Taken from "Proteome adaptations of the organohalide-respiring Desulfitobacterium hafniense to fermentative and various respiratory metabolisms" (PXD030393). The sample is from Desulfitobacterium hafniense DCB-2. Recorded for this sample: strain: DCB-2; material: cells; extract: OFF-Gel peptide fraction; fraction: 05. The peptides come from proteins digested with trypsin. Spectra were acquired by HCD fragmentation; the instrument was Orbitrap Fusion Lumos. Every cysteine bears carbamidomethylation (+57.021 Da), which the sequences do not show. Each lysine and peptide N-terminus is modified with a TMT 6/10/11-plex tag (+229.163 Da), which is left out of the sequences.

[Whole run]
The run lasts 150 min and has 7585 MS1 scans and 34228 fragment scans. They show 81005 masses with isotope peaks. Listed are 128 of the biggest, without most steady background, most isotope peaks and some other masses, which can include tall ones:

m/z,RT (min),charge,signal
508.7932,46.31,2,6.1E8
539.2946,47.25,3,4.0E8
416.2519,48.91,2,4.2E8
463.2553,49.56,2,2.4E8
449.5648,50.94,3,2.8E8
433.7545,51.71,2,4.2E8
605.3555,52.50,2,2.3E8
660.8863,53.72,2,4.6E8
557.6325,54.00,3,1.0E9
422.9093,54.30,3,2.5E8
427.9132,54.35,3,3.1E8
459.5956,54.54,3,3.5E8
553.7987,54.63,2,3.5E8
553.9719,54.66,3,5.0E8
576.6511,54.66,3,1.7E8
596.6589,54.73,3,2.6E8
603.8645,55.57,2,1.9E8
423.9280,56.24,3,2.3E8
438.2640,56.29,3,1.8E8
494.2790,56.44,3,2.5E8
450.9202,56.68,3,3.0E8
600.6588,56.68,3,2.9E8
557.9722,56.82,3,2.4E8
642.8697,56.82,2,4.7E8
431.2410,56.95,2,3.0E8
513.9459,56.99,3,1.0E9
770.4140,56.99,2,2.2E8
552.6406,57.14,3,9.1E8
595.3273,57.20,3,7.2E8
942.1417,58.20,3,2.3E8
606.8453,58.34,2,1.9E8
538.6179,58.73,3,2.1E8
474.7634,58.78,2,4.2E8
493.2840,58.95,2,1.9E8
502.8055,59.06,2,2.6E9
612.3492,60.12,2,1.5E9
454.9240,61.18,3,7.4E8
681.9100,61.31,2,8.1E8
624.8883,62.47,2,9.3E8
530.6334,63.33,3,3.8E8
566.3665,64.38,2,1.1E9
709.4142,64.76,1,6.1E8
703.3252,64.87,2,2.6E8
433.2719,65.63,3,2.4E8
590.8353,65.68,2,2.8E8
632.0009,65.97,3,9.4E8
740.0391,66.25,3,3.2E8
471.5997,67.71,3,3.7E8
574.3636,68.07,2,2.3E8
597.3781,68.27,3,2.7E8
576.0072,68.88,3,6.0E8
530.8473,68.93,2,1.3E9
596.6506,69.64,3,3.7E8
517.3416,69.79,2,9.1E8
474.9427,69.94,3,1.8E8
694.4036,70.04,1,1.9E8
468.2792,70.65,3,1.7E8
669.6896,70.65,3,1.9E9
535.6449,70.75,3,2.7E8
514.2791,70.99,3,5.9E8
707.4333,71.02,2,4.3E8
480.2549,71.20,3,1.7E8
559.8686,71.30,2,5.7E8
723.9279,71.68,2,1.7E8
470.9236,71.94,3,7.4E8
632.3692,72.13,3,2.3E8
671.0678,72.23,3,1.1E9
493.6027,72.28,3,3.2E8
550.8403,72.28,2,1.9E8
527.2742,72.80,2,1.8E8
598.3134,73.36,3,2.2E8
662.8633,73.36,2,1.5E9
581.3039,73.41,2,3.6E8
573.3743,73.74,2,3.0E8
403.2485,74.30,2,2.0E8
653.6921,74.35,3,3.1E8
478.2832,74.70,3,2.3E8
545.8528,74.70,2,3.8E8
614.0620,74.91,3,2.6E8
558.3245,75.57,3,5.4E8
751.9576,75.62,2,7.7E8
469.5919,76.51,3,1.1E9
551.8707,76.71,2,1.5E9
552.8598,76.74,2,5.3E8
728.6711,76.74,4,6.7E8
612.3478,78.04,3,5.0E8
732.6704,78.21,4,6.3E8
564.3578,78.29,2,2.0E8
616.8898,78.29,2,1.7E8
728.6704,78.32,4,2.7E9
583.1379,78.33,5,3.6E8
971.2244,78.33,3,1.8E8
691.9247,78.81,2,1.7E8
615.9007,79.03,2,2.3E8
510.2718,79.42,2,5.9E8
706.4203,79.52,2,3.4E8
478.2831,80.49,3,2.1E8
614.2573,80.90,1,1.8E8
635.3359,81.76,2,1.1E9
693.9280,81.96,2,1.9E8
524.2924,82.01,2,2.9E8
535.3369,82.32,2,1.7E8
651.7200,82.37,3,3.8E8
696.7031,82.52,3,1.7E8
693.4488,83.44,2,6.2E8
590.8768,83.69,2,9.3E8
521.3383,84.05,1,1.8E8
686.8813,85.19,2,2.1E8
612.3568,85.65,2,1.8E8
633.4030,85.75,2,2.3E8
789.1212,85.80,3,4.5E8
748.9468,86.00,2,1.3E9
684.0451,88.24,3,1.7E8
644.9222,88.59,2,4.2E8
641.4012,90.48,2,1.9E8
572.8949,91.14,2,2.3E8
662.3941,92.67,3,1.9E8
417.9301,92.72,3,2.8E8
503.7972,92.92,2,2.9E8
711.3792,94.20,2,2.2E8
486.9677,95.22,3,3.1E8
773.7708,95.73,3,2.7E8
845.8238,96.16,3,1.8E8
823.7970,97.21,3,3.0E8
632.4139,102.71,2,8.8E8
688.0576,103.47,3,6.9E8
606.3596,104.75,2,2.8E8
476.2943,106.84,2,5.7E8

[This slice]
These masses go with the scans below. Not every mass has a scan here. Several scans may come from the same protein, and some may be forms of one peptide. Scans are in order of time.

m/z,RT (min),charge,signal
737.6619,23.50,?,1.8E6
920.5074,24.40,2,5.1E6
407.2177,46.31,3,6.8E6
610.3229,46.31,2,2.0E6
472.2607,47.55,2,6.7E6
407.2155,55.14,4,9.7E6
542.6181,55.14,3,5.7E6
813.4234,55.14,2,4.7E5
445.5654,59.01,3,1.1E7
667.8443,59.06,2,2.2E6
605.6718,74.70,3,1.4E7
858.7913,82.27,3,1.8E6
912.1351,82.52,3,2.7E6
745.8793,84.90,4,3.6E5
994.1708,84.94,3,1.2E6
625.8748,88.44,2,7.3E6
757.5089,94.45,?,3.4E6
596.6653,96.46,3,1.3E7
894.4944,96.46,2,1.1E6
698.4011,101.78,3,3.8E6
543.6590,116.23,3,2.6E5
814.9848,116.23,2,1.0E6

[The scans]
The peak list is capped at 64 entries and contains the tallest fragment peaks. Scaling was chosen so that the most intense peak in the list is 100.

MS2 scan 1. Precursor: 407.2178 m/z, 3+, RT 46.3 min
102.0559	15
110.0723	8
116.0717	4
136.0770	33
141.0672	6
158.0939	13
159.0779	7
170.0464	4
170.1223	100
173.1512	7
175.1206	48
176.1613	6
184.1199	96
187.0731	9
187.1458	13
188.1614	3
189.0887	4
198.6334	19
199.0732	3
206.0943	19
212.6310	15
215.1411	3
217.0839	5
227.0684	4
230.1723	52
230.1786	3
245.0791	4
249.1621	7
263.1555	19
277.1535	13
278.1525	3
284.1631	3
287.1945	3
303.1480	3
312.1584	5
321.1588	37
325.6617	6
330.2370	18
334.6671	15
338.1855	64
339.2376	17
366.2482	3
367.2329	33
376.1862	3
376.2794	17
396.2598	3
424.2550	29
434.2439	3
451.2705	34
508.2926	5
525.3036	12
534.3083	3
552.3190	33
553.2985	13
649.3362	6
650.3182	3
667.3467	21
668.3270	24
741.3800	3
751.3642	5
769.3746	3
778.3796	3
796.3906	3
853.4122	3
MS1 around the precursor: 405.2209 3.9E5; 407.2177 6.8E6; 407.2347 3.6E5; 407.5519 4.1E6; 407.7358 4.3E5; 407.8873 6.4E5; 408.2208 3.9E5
Best candidate: HGEDTIYR, probability 99%
Source protein: Transcriptional regulator, MarR family (Dhaf_1292, B8G230)
Matched peaks: b1++ 184.1199 | y2 338.1855 | whole tag 230.1723 | y1 175.1206 | y2-NH3 321.1588 | y3 451.2705 | b1 367.2329 | y4 552.3190 | immonium Y 136.0770 | b2 424.2550 | b4 668.3270 | y5 667.3467 | a1 339.2376 | b4++ 334.6671 | immonium E 102.0559 | b2++ 212.6310 | b3++ 277.1535 | y1-NH3 158.0939 | b3 553.2985 | internal TI-CO 187.1458 | a3 525.3036 | internal GE 187.0731 | immonium H 110.0723 | internal GE-CO 159.0779 | b4-H2O++ 325.6617 | y5-H2O 649.3362 | internal DT 217.0839 | b5-H2O 751.3642 | internal DT-CO 189.0887 | internal ED-H2O 227.0684 | internal ED 245.0791 | y6-H2O 778.3796 | internal TI 215.1411 | y4-H2O 534.3083 | internal DT-H2O 199.0732 | b4-H2O 650.3182 | y3-NH3 434.2439 | a2 396.2598 | y6 796.3906 | y7 853.4122 | b5-H2O++ 376.1862 | b5 769.3746 | a5 741.3800

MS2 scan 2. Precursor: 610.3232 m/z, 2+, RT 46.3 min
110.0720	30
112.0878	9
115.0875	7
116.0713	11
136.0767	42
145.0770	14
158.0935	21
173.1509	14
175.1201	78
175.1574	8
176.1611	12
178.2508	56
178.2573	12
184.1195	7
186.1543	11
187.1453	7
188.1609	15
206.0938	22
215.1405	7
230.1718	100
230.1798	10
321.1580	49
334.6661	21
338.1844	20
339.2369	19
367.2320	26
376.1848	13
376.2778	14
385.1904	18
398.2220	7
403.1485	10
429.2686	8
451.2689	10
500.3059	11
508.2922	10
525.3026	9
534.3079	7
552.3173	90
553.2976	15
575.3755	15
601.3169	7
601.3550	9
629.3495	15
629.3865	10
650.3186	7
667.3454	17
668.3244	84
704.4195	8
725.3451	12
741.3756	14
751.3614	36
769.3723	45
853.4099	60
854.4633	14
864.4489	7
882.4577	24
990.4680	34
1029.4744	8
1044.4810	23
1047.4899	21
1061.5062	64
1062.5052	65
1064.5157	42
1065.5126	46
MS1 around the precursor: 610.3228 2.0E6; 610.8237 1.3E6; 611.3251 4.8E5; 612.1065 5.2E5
Same neutral mass as scan 1, at another charge and at about the same time. Recurring here: that scan's b4++, b5, y1, y2, y3, y4, y5 and y7.
Best candidate: HGEDTIYR, probability 99%
Source protein: Transcriptional regulator, MarR family (Dhaf_1292, B8G230)
Matched peaks: whole tag 230.1718 | y4 552.3173 | b4 668.3244 | y1 175.1201 | y7 853.4099 | y2-NH3 321.1580 | b5 769.3723 | immonium Y 136.0767 | b5-H2O 751.3614 | immonium H 110.0720 | b1 367.2320 | b6 882.4577 | b4++ 334.6661 | y1-NH3 158.0935 | y2 338.1844 | a1 339.2369 | b5++ 385.1904 | y5 667.3454 | b3 553.2976 | a6 854.4633 | a5 741.3756 | b5-H2O++ 376.1848 | y3 451.2689 | internal GEDT 403.1485 | immonium R-NH3 112.0878 | a3 525.3026 | internal TI 215.1405 | y4-H2O 534.3079 | b6-H2O 864.4489 | prec-H2O++ 601.3169 | b4-H2O 650.3186 | internal TI-CO 187.1453

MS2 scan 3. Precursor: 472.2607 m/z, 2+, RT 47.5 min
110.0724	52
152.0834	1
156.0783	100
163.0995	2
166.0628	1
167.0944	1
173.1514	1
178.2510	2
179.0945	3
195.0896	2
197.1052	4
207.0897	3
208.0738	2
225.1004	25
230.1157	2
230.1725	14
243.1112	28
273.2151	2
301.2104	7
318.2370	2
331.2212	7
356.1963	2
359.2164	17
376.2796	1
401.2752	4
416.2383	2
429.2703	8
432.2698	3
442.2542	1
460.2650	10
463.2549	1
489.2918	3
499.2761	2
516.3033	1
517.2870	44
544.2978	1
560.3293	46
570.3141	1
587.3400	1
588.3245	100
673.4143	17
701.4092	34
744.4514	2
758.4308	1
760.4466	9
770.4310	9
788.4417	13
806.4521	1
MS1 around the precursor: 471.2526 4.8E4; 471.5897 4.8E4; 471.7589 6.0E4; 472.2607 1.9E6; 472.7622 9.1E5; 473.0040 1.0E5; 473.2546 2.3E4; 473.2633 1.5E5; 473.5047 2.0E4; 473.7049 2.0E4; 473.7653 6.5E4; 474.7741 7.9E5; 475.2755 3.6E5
Best candidate: ETGALSH, probability 99%
Source protein: Nitrate reductase (napA, B8G227)
Matched peaks: y1 156.0783 | b4 588.3245 | immonium H 110.0724 | a4 560.3293 | b3 517.2870 | b5 701.4092 | y2 243.1112 | y2-H2O 225.1004 | a5 673.4143 | b1 359.2164 | whole tag 230.1725 | b6 788.4417 | b2 460.2650 | a6 760.4466 | b6-H2O 770.4310 | a1 331.2212 | a3 489.2918 | a2 432.2698 | b3-H2O 499.2761 | internal TGA 230.1157 | y3 356.1963 | prec-H2O++ 463.2549 | b2-H2O 442.2542 | b4-H2O 570.3141

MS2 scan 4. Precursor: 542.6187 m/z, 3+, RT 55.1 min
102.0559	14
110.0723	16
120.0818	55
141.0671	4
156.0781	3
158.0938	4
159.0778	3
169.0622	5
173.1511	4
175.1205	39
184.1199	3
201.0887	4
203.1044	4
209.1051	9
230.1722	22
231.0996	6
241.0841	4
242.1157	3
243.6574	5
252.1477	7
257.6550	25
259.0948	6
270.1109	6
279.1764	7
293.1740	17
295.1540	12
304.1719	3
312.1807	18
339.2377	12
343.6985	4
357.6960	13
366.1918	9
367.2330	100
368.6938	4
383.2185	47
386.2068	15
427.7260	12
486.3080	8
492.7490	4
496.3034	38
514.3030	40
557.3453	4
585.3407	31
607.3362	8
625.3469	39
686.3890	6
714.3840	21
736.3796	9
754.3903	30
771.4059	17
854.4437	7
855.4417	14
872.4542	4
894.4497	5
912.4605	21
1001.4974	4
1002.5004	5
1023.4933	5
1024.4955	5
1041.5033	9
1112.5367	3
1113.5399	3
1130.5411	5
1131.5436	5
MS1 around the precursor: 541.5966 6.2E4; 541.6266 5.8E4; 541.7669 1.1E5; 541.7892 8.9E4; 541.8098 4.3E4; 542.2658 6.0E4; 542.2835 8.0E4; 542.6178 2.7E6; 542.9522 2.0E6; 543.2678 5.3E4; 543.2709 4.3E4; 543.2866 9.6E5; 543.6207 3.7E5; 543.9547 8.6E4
Best candidate: HFAEGTEEIAHR, probability 99%
Source protein: DUF4317 family protein (Dhaf_2494, B8FUA8)
Matched peaks: b1 367.2330 | immonium F 120.0818 | y3 383.2185 | b2 514.3030 | y1 175.1205 | y5 625.3469 | y4 496.3034 | b3 585.3407 | y6 754.3903 | b2++ 257.6550 | whole tag 230.1722 | y8 912.4605 | b4 714.3840 | y2 312.1807 | b5 771.4059 | b3++ 293.1740 | immonium H 110.0723 | b5++ 386.2068 | immonium E 102.0559 | y7 855.4417 | b4++ 357.6960 | y2-NH3 295.1540 | a1 339.2377 | b6-H2O++ 427.7260 | y6-H2O 736.3796 | internal AH 209.1051 | y3-NH3 366.1918 | y9 1041.5033 | a2 486.3080 | y5-H2O 607.3362 | b6-H2O 854.4437 | internal TE 231.0996 | a4 686.3890 | internal EE 259.0948 | b8 isotope 1131.5436 | y9-H2O isotope 1024.4955 | b8 1130.5411 | b7 isotope 1002.5004 | y9-H2O 1023.4933 | y8-H2O 894.4497 | b6 872.4542 | y1-NH3 158.0938 | internal EE-H2O 241.0841 | b7 1001.4974 | internal TE-CO 203.1044 | a3 557.3453 | internal AE 201.0887 | y6-H2O++ 368.6938 | internal GT-H2O 141.0671 | y10 isotope 1113.5399 | y5-H2O++ 304.1719 | b1++ 184.1199 | internal GT 159.0778 | y10 1112.5367

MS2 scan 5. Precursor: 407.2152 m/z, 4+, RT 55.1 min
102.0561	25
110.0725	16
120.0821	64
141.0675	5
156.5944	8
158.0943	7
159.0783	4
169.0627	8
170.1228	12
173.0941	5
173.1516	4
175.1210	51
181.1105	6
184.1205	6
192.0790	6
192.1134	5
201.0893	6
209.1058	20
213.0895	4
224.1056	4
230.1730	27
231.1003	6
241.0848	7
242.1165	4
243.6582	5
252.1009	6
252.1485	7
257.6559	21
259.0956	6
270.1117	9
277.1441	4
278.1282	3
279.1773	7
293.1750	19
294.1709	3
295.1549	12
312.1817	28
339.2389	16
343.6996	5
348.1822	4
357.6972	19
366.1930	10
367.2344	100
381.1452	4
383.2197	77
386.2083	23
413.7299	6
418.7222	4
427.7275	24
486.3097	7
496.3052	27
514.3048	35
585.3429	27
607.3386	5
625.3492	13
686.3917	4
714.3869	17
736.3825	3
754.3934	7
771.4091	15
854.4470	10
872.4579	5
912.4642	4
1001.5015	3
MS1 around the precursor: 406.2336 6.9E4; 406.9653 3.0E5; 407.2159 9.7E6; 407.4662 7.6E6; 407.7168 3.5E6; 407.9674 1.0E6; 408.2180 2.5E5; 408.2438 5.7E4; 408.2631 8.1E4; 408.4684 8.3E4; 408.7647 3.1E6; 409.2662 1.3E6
The same neutral mass as scan 4, in a different charge state and at about the same time. Recurring here: that scan's b7, y1, y2, y3, y4, y5, y6 and y8.
Best candidate: HFAEGTEEIAHR, probability 99%
Source protein: DUF4317 family protein (Dhaf_2494, B8FUA8)
Matched peaks: b1 367.2344 | y3 383.2197 | immonium F 120.0821 | y1 175.1210 | b2 514.3048 | y2 312.1817 | b3 585.3429 | whole tag 230.1730 | y4 496.3052 | immonium E 102.0561 | b6-H2O++ 427.7275 | b5++ 386.2083 | b2++ 257.6559 | internal AH 209.1058 | b3++ 293.1750 | b4++ 357.6972 | b4 714.3869 | a1 339.2389 | immonium H 110.0725 | b5 771.4091 | y5 625.3492 | y2-NH3 295.1549 | b6-H2O 854.4470 | y3-NH3 366.1930 | y2++ 156.5944 | y1-NH3 158.0943 | internal EE-H2O 241.0848 | a2 486.3097 | y6 754.3934 | internal AE 201.0893 | internal TE 231.1003 | internal AH-CO 181.1105 | internal EE 259.0956 | b1++ 184.1205 | internal GT-H2O 141.0675 | b6 872.4579 | y5-H2O 607.3386 | internal AE-CO 173.0941 | y3++ 192.1134 | internal GT 159.0783 | a4 686.3917 | y8 912.4642 | internal TE-H2O 213.0895 | y2-H2O 294.1709 | y6-H2O 736.3825 | b7 1001.5015

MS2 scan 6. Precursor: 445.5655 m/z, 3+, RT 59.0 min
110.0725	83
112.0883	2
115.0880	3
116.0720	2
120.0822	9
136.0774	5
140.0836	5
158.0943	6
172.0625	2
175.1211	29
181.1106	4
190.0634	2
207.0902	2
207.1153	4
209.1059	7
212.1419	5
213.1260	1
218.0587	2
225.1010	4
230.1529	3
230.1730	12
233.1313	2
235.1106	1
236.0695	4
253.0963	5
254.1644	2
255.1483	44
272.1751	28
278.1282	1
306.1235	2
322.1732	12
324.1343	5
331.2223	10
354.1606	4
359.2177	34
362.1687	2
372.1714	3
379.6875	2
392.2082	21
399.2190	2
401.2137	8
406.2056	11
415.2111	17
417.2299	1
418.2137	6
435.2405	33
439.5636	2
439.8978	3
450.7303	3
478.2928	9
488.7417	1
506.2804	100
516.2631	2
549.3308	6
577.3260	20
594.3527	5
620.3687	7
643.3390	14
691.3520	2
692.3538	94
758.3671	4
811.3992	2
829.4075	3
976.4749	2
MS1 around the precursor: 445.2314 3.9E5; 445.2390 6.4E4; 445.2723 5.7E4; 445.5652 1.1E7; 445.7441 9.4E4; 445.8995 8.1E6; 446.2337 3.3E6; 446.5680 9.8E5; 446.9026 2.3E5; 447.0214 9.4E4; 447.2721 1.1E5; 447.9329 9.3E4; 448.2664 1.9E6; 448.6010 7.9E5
Best candidate: EFADHAYPR, probability 99%
Source protein: Beta-lactamase domain protein (Dhaf_0271, B8G0S0)
Matched peaks: b4 692.3538 | immonium H 110.0725 | y2-NH3 255.1483 | b1 359.2177 | y3 435.2405 | y1 175.1211 | y2 272.1751 | b3 577.3260 | b5++ 415.2111 | y5 643.3390 | y5++ 322.1732 | whole tag 230.1730 | b5-H2O++ 406.2056 | a1 331.2223 | a2 478.2928 | immonium F 120.0822 | internal HA 209.1059 | y3-NH3 418.2137 | y1-NH3 158.0943 | a3 549.3308 | internal DH 253.0963 | internal ADH 324.1343 | immonium Y 136.0774 | internal HA-CO 181.1106 | internal DH-CO 225.1010 | internal AY-CO 207.1153 | y6 758.3671 | internal HAY 372.1714 | b6++ 450.7303 | b5 829.4075 | prec-H2O+++ isotope 439.8978 | prec-H2O+++ 439.5636 | y2-H2O 254.1644 | b5-H2O 811.3992 | y6++ 379.6875 | immonium R-NH3 112.0883 | y8 976.4749 | internal AY 235.1106 | y8++ 488.7417 | y3-H2O 417.2299

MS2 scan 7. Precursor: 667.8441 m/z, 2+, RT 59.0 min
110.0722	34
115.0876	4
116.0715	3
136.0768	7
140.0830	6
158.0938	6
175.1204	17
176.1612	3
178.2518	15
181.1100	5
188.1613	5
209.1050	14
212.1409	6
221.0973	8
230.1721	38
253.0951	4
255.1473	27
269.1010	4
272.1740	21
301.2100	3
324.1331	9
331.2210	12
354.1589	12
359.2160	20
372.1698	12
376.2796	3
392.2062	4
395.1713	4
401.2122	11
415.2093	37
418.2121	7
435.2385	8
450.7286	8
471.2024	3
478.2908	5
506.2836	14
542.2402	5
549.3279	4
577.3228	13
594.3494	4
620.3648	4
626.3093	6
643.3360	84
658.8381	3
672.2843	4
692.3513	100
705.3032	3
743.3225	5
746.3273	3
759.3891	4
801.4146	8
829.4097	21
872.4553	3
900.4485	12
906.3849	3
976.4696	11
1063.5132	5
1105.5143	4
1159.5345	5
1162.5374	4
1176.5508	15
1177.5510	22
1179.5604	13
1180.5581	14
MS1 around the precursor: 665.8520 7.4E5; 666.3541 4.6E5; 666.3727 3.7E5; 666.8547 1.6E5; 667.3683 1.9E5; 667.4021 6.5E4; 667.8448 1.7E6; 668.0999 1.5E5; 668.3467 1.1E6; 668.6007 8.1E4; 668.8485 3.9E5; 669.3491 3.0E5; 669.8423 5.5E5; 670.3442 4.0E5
Same neutral mass as scan 6, in a different charge state and at about the same time. The peaks in common include scan 6's b5, b5++, b6++, y1, y2, y3, y5 and y8.
Best candidate: EFADHAYPR, probability 99%
Source protein: Beta-lactamase domain protein (Dhaf_0271, B8G0S0)
Matched peaks: b4 692.3513 | y5 643.3360 | whole tag 230.1721 | b5++ 415.2093 | immonium H 110.0722 | y2-NH3 255.1473 | b5 829.4097 | y2 272.1740 | b1 359.2160 | y1 175.1204 | b2 506.2836 | internal HA 209.1050 | b3 577.3228 | b6 900.4485 | internal HAY 372.1698 | a1 331.2210 | y8 976.4696 | internal ADH 324.1331 | b6++ 450.7286 | y3 435.2385 | a5 801.4146 | immonium Y 136.0768 | y3-NH3 418.2121 | y5-NH3 626.3093 | y1-NH3 158.0938 | b7 1063.5132 | internal HA-CO 181.1100 | a2 478.2908 | internal DH 253.0951 | internal ADHA 395.1713 | a3 549.3279 | prec-H2O++ 658.8381 | internal FADH 471.2024 | a6 872.4553

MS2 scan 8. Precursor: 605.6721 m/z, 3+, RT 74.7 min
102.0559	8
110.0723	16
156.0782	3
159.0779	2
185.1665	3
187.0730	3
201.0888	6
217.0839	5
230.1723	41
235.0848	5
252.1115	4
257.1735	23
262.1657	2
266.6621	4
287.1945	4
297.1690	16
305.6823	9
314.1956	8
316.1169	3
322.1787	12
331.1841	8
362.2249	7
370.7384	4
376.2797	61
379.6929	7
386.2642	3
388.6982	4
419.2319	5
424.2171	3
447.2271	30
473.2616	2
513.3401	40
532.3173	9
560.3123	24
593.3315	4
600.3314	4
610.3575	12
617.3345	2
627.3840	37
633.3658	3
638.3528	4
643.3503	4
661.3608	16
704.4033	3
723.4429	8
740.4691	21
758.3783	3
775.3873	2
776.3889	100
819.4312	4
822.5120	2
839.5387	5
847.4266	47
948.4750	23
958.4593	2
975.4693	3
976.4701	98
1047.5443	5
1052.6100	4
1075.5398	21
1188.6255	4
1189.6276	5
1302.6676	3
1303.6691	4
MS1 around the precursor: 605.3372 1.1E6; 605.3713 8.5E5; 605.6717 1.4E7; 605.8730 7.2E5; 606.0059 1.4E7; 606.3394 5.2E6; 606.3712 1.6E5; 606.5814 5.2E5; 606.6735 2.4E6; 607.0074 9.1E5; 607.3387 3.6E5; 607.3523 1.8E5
Best candidate: GCLTDAEVLNHK, probability 99%
Source protein: Altronate dehydratase (Dhaf_4418, B8FVM1)
Matched peaks: b5 776.3889 | b7 976.4701 | y1 376.2797 | b6 847.4266 | whole tag 230.1723 | y2 513.3401 | y3 627.3840 | b2 447.2271 | b3 560.3123 | y2++ 257.1735 | a7 948.4750 | y4 740.4691 | b8 1075.5398 | immonium H 110.0723 | b4 661.3608 | y3-NH3 610.3575 | y3-NH3++ 305.6823 | a3 532.3173 | y4-NH3 723.4429 | y3++ 314.1956 | immonium E 102.0559 | y4-NH3++ 362.2249 | internal AE 201.0888 | a2 419.2319 | internal TD 217.0839 | a8 1047.5443 | y5 839.5387 | b9 isotope 1189.6276 | internal NH 252.1115 | y4++ 370.7384 | b9 1188.6255 | a6 819.4312 | b4-H2O 643.3503 | b10 isotope 1303.6691 | b1 287.1945 | internal DAE 316.1169 | b5-H2O 758.3783 | a4 633.3658 | b10 1302.6676 | internal DA 187.0730 | y5-NH3 822.5120 | internal DA-CO 159.0779 | b7-H2O 958.4593

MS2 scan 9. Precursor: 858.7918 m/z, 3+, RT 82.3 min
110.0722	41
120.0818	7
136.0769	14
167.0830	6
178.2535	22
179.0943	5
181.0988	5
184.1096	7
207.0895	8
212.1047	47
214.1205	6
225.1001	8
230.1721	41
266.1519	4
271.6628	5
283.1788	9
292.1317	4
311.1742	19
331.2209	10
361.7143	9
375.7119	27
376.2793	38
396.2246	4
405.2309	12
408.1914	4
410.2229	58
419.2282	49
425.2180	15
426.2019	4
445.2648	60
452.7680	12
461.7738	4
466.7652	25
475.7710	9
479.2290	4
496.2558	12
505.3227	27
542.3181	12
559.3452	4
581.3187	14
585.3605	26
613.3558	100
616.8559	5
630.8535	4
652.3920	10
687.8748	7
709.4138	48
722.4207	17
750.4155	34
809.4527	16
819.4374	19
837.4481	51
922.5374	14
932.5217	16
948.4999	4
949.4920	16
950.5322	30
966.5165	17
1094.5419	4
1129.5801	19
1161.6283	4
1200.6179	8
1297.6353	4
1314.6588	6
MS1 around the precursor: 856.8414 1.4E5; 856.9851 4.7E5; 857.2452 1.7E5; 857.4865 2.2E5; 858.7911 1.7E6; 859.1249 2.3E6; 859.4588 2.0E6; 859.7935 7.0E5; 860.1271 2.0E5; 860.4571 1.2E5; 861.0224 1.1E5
Best candidate: TNPAHSLPNVNAYQEGFEK, probability 99%
Source protein: Nitrate reductase (napA, B8G227)
Matched peaks: b4 613.3558 | b2 445.2648 | b6-H2O++ 410.2229 | b6 837.4481 | b6++ 419.2282 | y4 709.4138 | internal NP 212.1047 | whole tag 230.1721 | immonium H 110.0722 | y1 376.2793 | b5 750.4155 | b7 950.5322 | y2 505.3227 | b5++ 375.7119 | a4 585.3605 | b7-H2O++ 466.7652 | y7 1129.5801 | internal PNV 311.1742 | b6-H2O 819.4374 | y6 966.5165 | a5 722.4207 | a6 809.4527 | y6-NH3 949.4920 | b7-H2O 932.5217 | internal PNVN 425.2180 | immonium Y 136.0769 | b9++ 581.3187 | a7 922.5374 | b3 542.3181 | internal PNVNA 496.2558 | b1 331.2209 | y3 652.3920 | b7++ 475.7710 | internal HS-H2O 207.0895 | y8 1200.6179 | internal HS 225.1001 | b11++ 687.8748 | immonium F 120.0818 | internal NP-CO 184.1096 | y9 1314.6588 | internal NV 214.1205 | internal YQ 292.1317 | b10++ 630.8535 | b9 1161.6283 | y6-H2O 948.4999 | y9-NH3 1297.6353

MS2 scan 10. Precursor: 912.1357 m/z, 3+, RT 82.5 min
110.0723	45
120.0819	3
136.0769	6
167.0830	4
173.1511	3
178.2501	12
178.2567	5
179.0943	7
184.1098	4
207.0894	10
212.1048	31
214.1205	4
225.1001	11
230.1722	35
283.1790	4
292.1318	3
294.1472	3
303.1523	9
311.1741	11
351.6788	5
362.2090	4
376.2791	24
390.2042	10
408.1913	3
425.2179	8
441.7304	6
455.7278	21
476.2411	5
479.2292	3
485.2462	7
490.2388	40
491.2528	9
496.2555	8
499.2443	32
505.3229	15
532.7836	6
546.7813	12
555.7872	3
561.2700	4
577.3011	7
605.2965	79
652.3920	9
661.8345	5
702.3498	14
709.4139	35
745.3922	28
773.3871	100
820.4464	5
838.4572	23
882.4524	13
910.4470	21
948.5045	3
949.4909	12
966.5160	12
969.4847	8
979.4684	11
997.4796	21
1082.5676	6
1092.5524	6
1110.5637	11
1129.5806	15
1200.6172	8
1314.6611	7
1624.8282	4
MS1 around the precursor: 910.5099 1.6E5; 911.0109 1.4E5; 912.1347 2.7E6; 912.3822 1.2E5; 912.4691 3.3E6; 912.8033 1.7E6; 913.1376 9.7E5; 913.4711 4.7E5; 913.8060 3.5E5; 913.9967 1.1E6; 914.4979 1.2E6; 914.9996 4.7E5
Relative to scan 9, this peptide measures about 160.03 Da heavier. The peaks in common include that scan's y1, y2, y3, y4, y6, y7, y8 and y9. Moved by the same mass: that scan's b1 to 491.2528 (b2 here), b2 to 605.2965 (b3 here), b3 to 702.3498 (b4 here), b4 to 773.3871 (b5 here), b5 to 910.4470 (b6 here).
Best candidate: CTNPAHSLPNVNAYQEGFEK, probability 99%
Source protein: Nitrate reductase (napA, B8G227)
Matched peaks: b5 773.3871 | b3 605.2965 | immonium H 110.0723 | b7-H2O++ 490.2388 | whole tag 230.1722 | y4 709.4139 | b7++ 499.2443 | internal NP 212.1048 | a5 745.3922 | y1 376.2791 | y5 838.4572 | b6++ 455.7278 | b6 910.4470 | b7 997.4796 | y2 505.3229 | y7 1129.5806 | b4 702.3498 | a6 882.4524 | b8-H2O++ 546.7813 | y6-NH3 949.4909 | y6 966.5160 | internal HS 225.1001 | b7-H2O 979.4684 | internal PNV 311.1741 | b8 1110.5637 | b1 390.2042 | internal HS-H2O 207.0894 | y3 652.3920 | b2 491.2528 | internal PNVN 425.2179 | a7 969.4847 | internal PNVNA 496.2555 | y8 1200.6172 | a3 577.3011 | y9 1314.6611 | immonium Y 136.0769 | a8 1082.5676 | b8-H2O 1092.5524 | y5-H2O 820.4464 | internal NP-CO 184.1098 | a1 362.2090 | y12 1624.8282 | internal NV 214.1205 | y6-H2O 948.5045 | internal YQ 292.1318 | immonium F 120.0819 | b8++ 555.7872

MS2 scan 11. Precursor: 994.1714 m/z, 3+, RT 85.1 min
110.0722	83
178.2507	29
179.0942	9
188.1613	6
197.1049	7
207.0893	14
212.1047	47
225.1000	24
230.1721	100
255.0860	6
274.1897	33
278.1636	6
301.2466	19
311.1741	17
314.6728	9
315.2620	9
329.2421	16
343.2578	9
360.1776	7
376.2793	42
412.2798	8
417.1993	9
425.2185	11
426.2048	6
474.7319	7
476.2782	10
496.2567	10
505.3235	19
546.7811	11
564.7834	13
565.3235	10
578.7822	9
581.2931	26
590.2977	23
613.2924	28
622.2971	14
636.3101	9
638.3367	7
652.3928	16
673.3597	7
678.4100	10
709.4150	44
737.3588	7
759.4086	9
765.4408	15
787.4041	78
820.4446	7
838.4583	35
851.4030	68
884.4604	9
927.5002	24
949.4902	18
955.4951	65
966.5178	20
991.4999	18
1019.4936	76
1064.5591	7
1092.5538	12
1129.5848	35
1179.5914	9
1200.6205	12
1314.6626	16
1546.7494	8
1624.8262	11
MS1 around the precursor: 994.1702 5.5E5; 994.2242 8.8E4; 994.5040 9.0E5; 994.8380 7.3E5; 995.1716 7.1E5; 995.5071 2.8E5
Compared with scan 10, the neutral mass is about 246.11 Da heavier. Shared peaks include scan 10's y3, y4, y5, y6, y7, y8, y9 and y12. Shifted by that mass, divided by the ion's charge: that scan's b1 to 636.3101 (b3 here), b2 to 737.3588 (b4 here), b3 to 851.4030 (b5 here), b5 to 1019.4936 (b7 here), b6++ to 578.7822 (b8++ here).
Best candidate: VM[Oxidation]CTNPAHSLPNVNAYQEGFEK, probability 99%
Source protein: Nitrate reductase (napA, B8G227)
Matched peaks: whole tag 230.1721 | immonium H 110.0722 | b5-CH4SO 787.4041 | b7 1019.4936 | b5 851.4030 | b7-CH4SO 955.4951 | internal NP 212.1047 | y4 709.4150 | y1 376.2793 | y5 838.4583 | y7 1129.5848 | b9-H2O++ 613.2924 | internal HS 225.1000 | y6 966.5178 | a1 301.2466 | y2 505.3235 | y6-NH3 949.4902 | a7 991.4999 | internal PNV 311.1741 | b1 329.2421 | y9 1314.6626 | y3 652.3928 | b9++ 622.2971 | internal HS-H2O 207.0893 | b8-CH4SO 1092.5538 | y8 1200.6205 | y12 1624.8262 | internal PNVN 425.2185 | internal PNVNA 496.2567 | b2 476.2782 | b9-CH4SO 1179.5914 | b8++ 578.7822 | b3 636.3101 | b6-CH4SO 884.4604 | b2-CH4SO 412.2798 | y5-H2O 820.4446 | b4-CH4SO 673.3597 | internal HS-CO 197.1049 | b4 737.3588

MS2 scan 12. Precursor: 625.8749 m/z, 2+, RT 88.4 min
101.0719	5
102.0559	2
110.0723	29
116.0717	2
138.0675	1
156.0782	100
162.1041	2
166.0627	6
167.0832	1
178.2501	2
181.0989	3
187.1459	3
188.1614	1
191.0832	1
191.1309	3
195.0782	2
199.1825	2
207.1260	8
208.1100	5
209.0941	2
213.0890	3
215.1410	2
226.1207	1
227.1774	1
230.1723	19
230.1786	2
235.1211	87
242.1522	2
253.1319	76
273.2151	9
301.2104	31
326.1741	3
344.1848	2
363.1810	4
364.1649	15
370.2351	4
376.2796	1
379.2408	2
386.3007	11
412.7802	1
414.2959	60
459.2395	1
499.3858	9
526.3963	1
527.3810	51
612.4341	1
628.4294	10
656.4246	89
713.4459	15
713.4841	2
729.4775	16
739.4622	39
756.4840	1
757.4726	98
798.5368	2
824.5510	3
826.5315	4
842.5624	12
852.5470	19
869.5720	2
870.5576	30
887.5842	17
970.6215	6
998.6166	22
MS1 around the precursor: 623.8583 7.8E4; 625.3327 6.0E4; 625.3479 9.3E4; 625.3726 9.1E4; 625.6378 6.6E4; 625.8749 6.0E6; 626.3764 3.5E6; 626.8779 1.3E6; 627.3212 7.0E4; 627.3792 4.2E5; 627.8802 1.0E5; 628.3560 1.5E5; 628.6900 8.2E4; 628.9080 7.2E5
Best candidate: ALIETLQPH, probability 99%
Source protein: DUF4317 family protein (Dhaf_2494, B8FUA8)
Matched peaks: y1 156.0782 | b5 757.4726 | b4 656.4246 | y2-H2O 235.1211 | y2 253.1319 | b2 414.2959 | b3 527.3810 | b5-H2O 739.4622 | b1 301.2104 | b6 870.5576 | immonium H 110.0723 | b7 998.6166 | whole tag 230.1723 | b6-H2O 852.5470 | a5 729.4775 | y3-NH3 364.1649 | a6 842.5624 | a2 386.3007 | a4 628.4294 | a3 499.3858 | a1 273.2151 | a7 970.6215 | immonium Q 101.0719 | y3-H2O 363.1810 | internal TL-CO 187.1459 | internal IET-H2O 326.1741 | internal LQ 242.1522 | immonium E 102.0559 | internal TL 215.1410 | internal LI-CO 199.1825 | internal IET 344.1848 | internal QP 226.1207 | y1-H2O 138.0675 | internal LI 227.1774

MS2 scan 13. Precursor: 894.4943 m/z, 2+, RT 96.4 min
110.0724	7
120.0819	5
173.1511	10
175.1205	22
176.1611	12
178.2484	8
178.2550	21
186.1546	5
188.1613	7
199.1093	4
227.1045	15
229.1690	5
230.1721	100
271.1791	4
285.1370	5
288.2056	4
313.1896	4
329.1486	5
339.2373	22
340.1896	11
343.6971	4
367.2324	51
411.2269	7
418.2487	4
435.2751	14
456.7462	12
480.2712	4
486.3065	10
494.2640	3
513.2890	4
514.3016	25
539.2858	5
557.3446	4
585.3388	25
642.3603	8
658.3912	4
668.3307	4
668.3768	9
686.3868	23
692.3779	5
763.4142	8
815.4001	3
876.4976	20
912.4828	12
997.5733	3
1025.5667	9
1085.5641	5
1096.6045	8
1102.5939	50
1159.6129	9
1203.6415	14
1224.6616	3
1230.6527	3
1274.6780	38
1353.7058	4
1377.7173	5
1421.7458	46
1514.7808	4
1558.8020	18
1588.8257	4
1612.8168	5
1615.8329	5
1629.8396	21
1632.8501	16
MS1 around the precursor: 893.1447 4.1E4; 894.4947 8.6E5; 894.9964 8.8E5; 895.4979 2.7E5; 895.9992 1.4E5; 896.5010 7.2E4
Best candidate: HFATPELAQEFLR, probability 99%
Source protein: Altronate dehydratase (Dhaf_4418, B8FVM1)
Matched peaks: whole tag 230.1721 | b1 367.2324 | y9 1102.5939 | y12 1421.7458 | y11 1274.6780 | b2 514.3016 | b3 585.3388 | b4 686.3868 | y1 175.1205 | a1 339.2373 | y7 876.4976 | internal PE 227.1045 | y3 435.2751 | y10 1203.6415 | b6++ 456.7462 | b6 912.4828 | internal PEL 340.1896 | a2 486.3065 | b4-H2O 668.3768 | b7 1025.5667 | b8 1096.6045 | y6 763.4142 | immonium H 110.0724 | internal PELA 411.2269 | internal PELAQ 539.2858 | y5 692.3779 | y9-NH3 1085.5641 | immonium F 120.0819 | internal AQE 329.1486 | a4 658.3912 | y2-NH3 271.1791 | internal TP 199.1093 | internal PELAQE 668.3307 | internal LAQ 313.1896 | y2 288.2056 | y3-NH3 418.2487 | a3 557.3446 | b7++ 513.2890 | b10 1353.7058 | a7 997.5733 | b9 1224.6616 | y8-H2O++ 494.2640

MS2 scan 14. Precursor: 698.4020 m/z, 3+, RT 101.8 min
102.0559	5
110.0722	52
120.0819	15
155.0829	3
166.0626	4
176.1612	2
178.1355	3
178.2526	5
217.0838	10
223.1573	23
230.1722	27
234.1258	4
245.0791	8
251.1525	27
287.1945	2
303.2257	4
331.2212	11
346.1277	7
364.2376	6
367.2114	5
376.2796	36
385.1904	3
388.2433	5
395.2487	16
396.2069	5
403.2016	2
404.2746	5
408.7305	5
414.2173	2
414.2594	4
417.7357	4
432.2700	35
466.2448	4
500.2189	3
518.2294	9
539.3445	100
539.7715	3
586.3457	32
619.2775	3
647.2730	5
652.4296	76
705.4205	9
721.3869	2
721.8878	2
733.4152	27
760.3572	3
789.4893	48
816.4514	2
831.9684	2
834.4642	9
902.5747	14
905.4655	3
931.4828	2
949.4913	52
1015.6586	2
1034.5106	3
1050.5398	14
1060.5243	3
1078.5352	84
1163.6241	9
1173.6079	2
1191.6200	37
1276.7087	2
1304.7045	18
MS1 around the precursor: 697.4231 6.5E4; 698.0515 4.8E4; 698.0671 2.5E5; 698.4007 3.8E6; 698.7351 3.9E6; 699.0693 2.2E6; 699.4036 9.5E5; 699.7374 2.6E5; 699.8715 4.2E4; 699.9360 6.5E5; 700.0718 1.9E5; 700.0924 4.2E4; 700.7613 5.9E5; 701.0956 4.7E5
Best candidate: TTPGFTDEIIHLYK, probability 99%
Source protein: NUDIX hydrolase (Dhaf_3464, B8FQ21)
Matched peaks: y2 539.3445 | b8 1078.5352 | y3 652.4296 | immonium H 110.0722 | b7 949.4913 | y4 789.4893 | b9 1191.6200 | y1 376.2796 | b2 432.2700 | b4 586.3457 | internal IH 251.1525 | b5 733.4152 | whole tag 230.1722 | internal IH-CO 223.1573 | b10 1304.7045 | y4++ 395.2487 | immonium F 120.0819 | a8 1050.5398 | y5 902.5747 | b1 331.2212 | internal TD 217.0838 | a5 705.4205 | b6 834.4642 | a9 1163.6241 | internal PGFTD 518.2294 | internal DE 245.0791 | internal TDE 346.1277 | internal IIH 364.2376 | a2 404.2746 | internal PGFTDE 647.2730 | immonium E 102.0559 | a1 303.2257 | b2-H2O 414.2594 | b8-H2O 1060.5243 | internal PG 155.0829 | b11++ isotope 721.8878 | a10 1276.7087 | b7-H2O 931.4828 | internal HLY 414.2173 | y6 1015.6586 | b9-H2O 1173.6079 | b6-H2O 816.4514 | internal TPGF 403.2016 | b11++ 721.3869

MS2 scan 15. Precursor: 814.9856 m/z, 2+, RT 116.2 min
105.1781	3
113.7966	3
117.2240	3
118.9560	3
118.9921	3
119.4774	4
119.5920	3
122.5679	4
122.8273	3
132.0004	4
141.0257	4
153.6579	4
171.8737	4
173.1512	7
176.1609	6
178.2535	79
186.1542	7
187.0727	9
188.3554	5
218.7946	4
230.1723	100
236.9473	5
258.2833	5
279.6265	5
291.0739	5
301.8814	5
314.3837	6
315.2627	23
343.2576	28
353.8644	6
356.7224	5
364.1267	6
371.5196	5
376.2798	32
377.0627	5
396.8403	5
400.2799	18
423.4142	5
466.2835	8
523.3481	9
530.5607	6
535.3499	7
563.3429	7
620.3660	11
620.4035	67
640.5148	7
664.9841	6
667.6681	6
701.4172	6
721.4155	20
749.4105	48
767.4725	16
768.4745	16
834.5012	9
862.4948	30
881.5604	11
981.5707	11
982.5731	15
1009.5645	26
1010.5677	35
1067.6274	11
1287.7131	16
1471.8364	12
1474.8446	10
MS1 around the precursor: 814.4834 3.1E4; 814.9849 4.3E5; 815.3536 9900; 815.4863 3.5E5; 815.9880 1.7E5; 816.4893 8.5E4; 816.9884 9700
Best candidate: LGYGELFPFK, probability 99%
Source protein: Nitrate reductase (napA, B8G227)
Matched peaks: whole tag 230.1723 | y3 620.4035 | b5 749.4105 | y1 376.2798 | b6 862.4948 | b1 343.2576 | b7 1009.5645 | a1 315.2627 | a5 721.4155 | b2 400.2799 | y4 767.4725 | a7 981.5707 | b4 620.3660 | a6 834.5012 | y2 523.3481 | a3 535.3499 | b3 563.3429

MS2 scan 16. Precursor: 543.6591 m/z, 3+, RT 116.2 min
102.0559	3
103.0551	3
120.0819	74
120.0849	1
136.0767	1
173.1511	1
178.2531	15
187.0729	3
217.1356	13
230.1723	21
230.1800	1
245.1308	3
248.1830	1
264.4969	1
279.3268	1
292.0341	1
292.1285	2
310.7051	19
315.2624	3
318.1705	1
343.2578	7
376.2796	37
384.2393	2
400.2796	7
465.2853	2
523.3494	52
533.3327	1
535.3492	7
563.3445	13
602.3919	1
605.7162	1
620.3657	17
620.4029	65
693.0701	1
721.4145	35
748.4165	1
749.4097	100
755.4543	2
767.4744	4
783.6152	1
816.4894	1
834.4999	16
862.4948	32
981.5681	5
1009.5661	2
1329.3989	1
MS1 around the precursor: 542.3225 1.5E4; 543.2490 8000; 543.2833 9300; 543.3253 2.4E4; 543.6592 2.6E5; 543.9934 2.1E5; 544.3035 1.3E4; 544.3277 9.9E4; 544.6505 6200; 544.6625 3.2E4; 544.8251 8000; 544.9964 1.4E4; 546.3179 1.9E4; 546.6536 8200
The same neutral mass as scan 15, in a different charge state and at about the same time. Shared peaks include that scan's b4, b5, b6, b7, y1, y2, y3 and y4.
Best candidate: LGYGELFPFK, probability 99%
Source protein: Nitrate reductase (napA, B8G227)
Matched peaks: b5 749.4097 | immonium F 120.0819 | y3 620.4029 | y2 523.3494 | y1 376.2796 | a5 721.4145 | b6 862.4948 | whole tag 230.1723 | y3++ 310.7051 | b4 620.3657 | a6 834.4999 | b3 563.3445 | internal FP-CO 217.1356 | b1 343.2578 | b2 400.2796 | a3 535.3492 | a7 981.5681 | y4 767.4744 | a1 315.2624 | internal FP 245.1308 | internal GE 187.0729 | immonium E 102.0559 | b7 1009.5661 | y4++ 384.2393 | immonium Y 136.0767 | y3-H2O 602.3919

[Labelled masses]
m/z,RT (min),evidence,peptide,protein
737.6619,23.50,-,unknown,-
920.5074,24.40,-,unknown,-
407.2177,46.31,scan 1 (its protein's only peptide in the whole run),HGEDTIYR,"Transcriptional regulator, MarR family (B8G230) (rests on one peptide)"
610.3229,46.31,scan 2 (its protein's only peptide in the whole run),HGEDTIYR,"Transcriptional regulator, MarR family (B8G230) (rests on one peptide)"
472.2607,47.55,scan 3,ETGALSH,napA
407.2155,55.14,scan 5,HFAEGTEEIAHR,DUF4317 family protein (B8FUA8)
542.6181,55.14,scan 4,HFAEGTEEIAHR,DUF4317 family protein (B8FUA8)
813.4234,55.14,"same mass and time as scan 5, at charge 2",HFAEGTEEIAHR,DUF4317 family protein (B8FUA8)
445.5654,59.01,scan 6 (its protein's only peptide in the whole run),EFADHAYPR,Beta-lactamase domain protein (B8G0S0) (rests on one peptide)
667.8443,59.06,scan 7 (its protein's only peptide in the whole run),EFADHAYPR,Beta-lactamase domain protein (B8G0S0) (rests on one peptide)
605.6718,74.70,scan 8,GCLTDAEVLNHK,Altronate dehydratase (B8FVM1)
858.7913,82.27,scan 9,TNPAHSLPNVNAYQEGFEK,napA
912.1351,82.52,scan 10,CTNPAHSLPNVNAYQEGFEK,napA
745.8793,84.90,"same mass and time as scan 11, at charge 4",VM[Oxidation]CTNPAHSLPNVNAYQEGFEK,napA
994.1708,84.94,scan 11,VM[Oxidation]CTNPAHSLPNVNAYQEGFEK,napA
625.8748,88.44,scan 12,ALIETLQPH,DUF4317 family protein (B8FUA8)
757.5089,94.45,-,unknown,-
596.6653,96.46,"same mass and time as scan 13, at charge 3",HFATPELAQEFLR,Altronate dehydratase (B8FVM1)
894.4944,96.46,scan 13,HFATPELAQEFLR,Altronate dehydratase (B8FVM1)
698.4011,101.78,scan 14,TTPGFTDEIIHLYK,NUDIX hydrolase (B8FQ21)
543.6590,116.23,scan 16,LGYGELFPFK,napA
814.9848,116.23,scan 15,LGYGELFPFK,napA

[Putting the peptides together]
- Scans 3, 9, 10, 11, 15 and 16: 5 peptides of Nitrate reductase (napA, B8G227). These scans cover residues 396-402, 455-476 and 544-553 of its 758 residues.
- Scans 4, 5 and 12: 2 peptides of DUF4317 family protein (Dhaf_2494, B8FUA8). These scans cover residues 90-110 of its 387 residues.
- Scans 8 and 13: 2 peptides of Altronate dehydratase (Dhaf_4418, B8FVM1). These scans cover residues 197-209 and 362-373 of its 384 residues.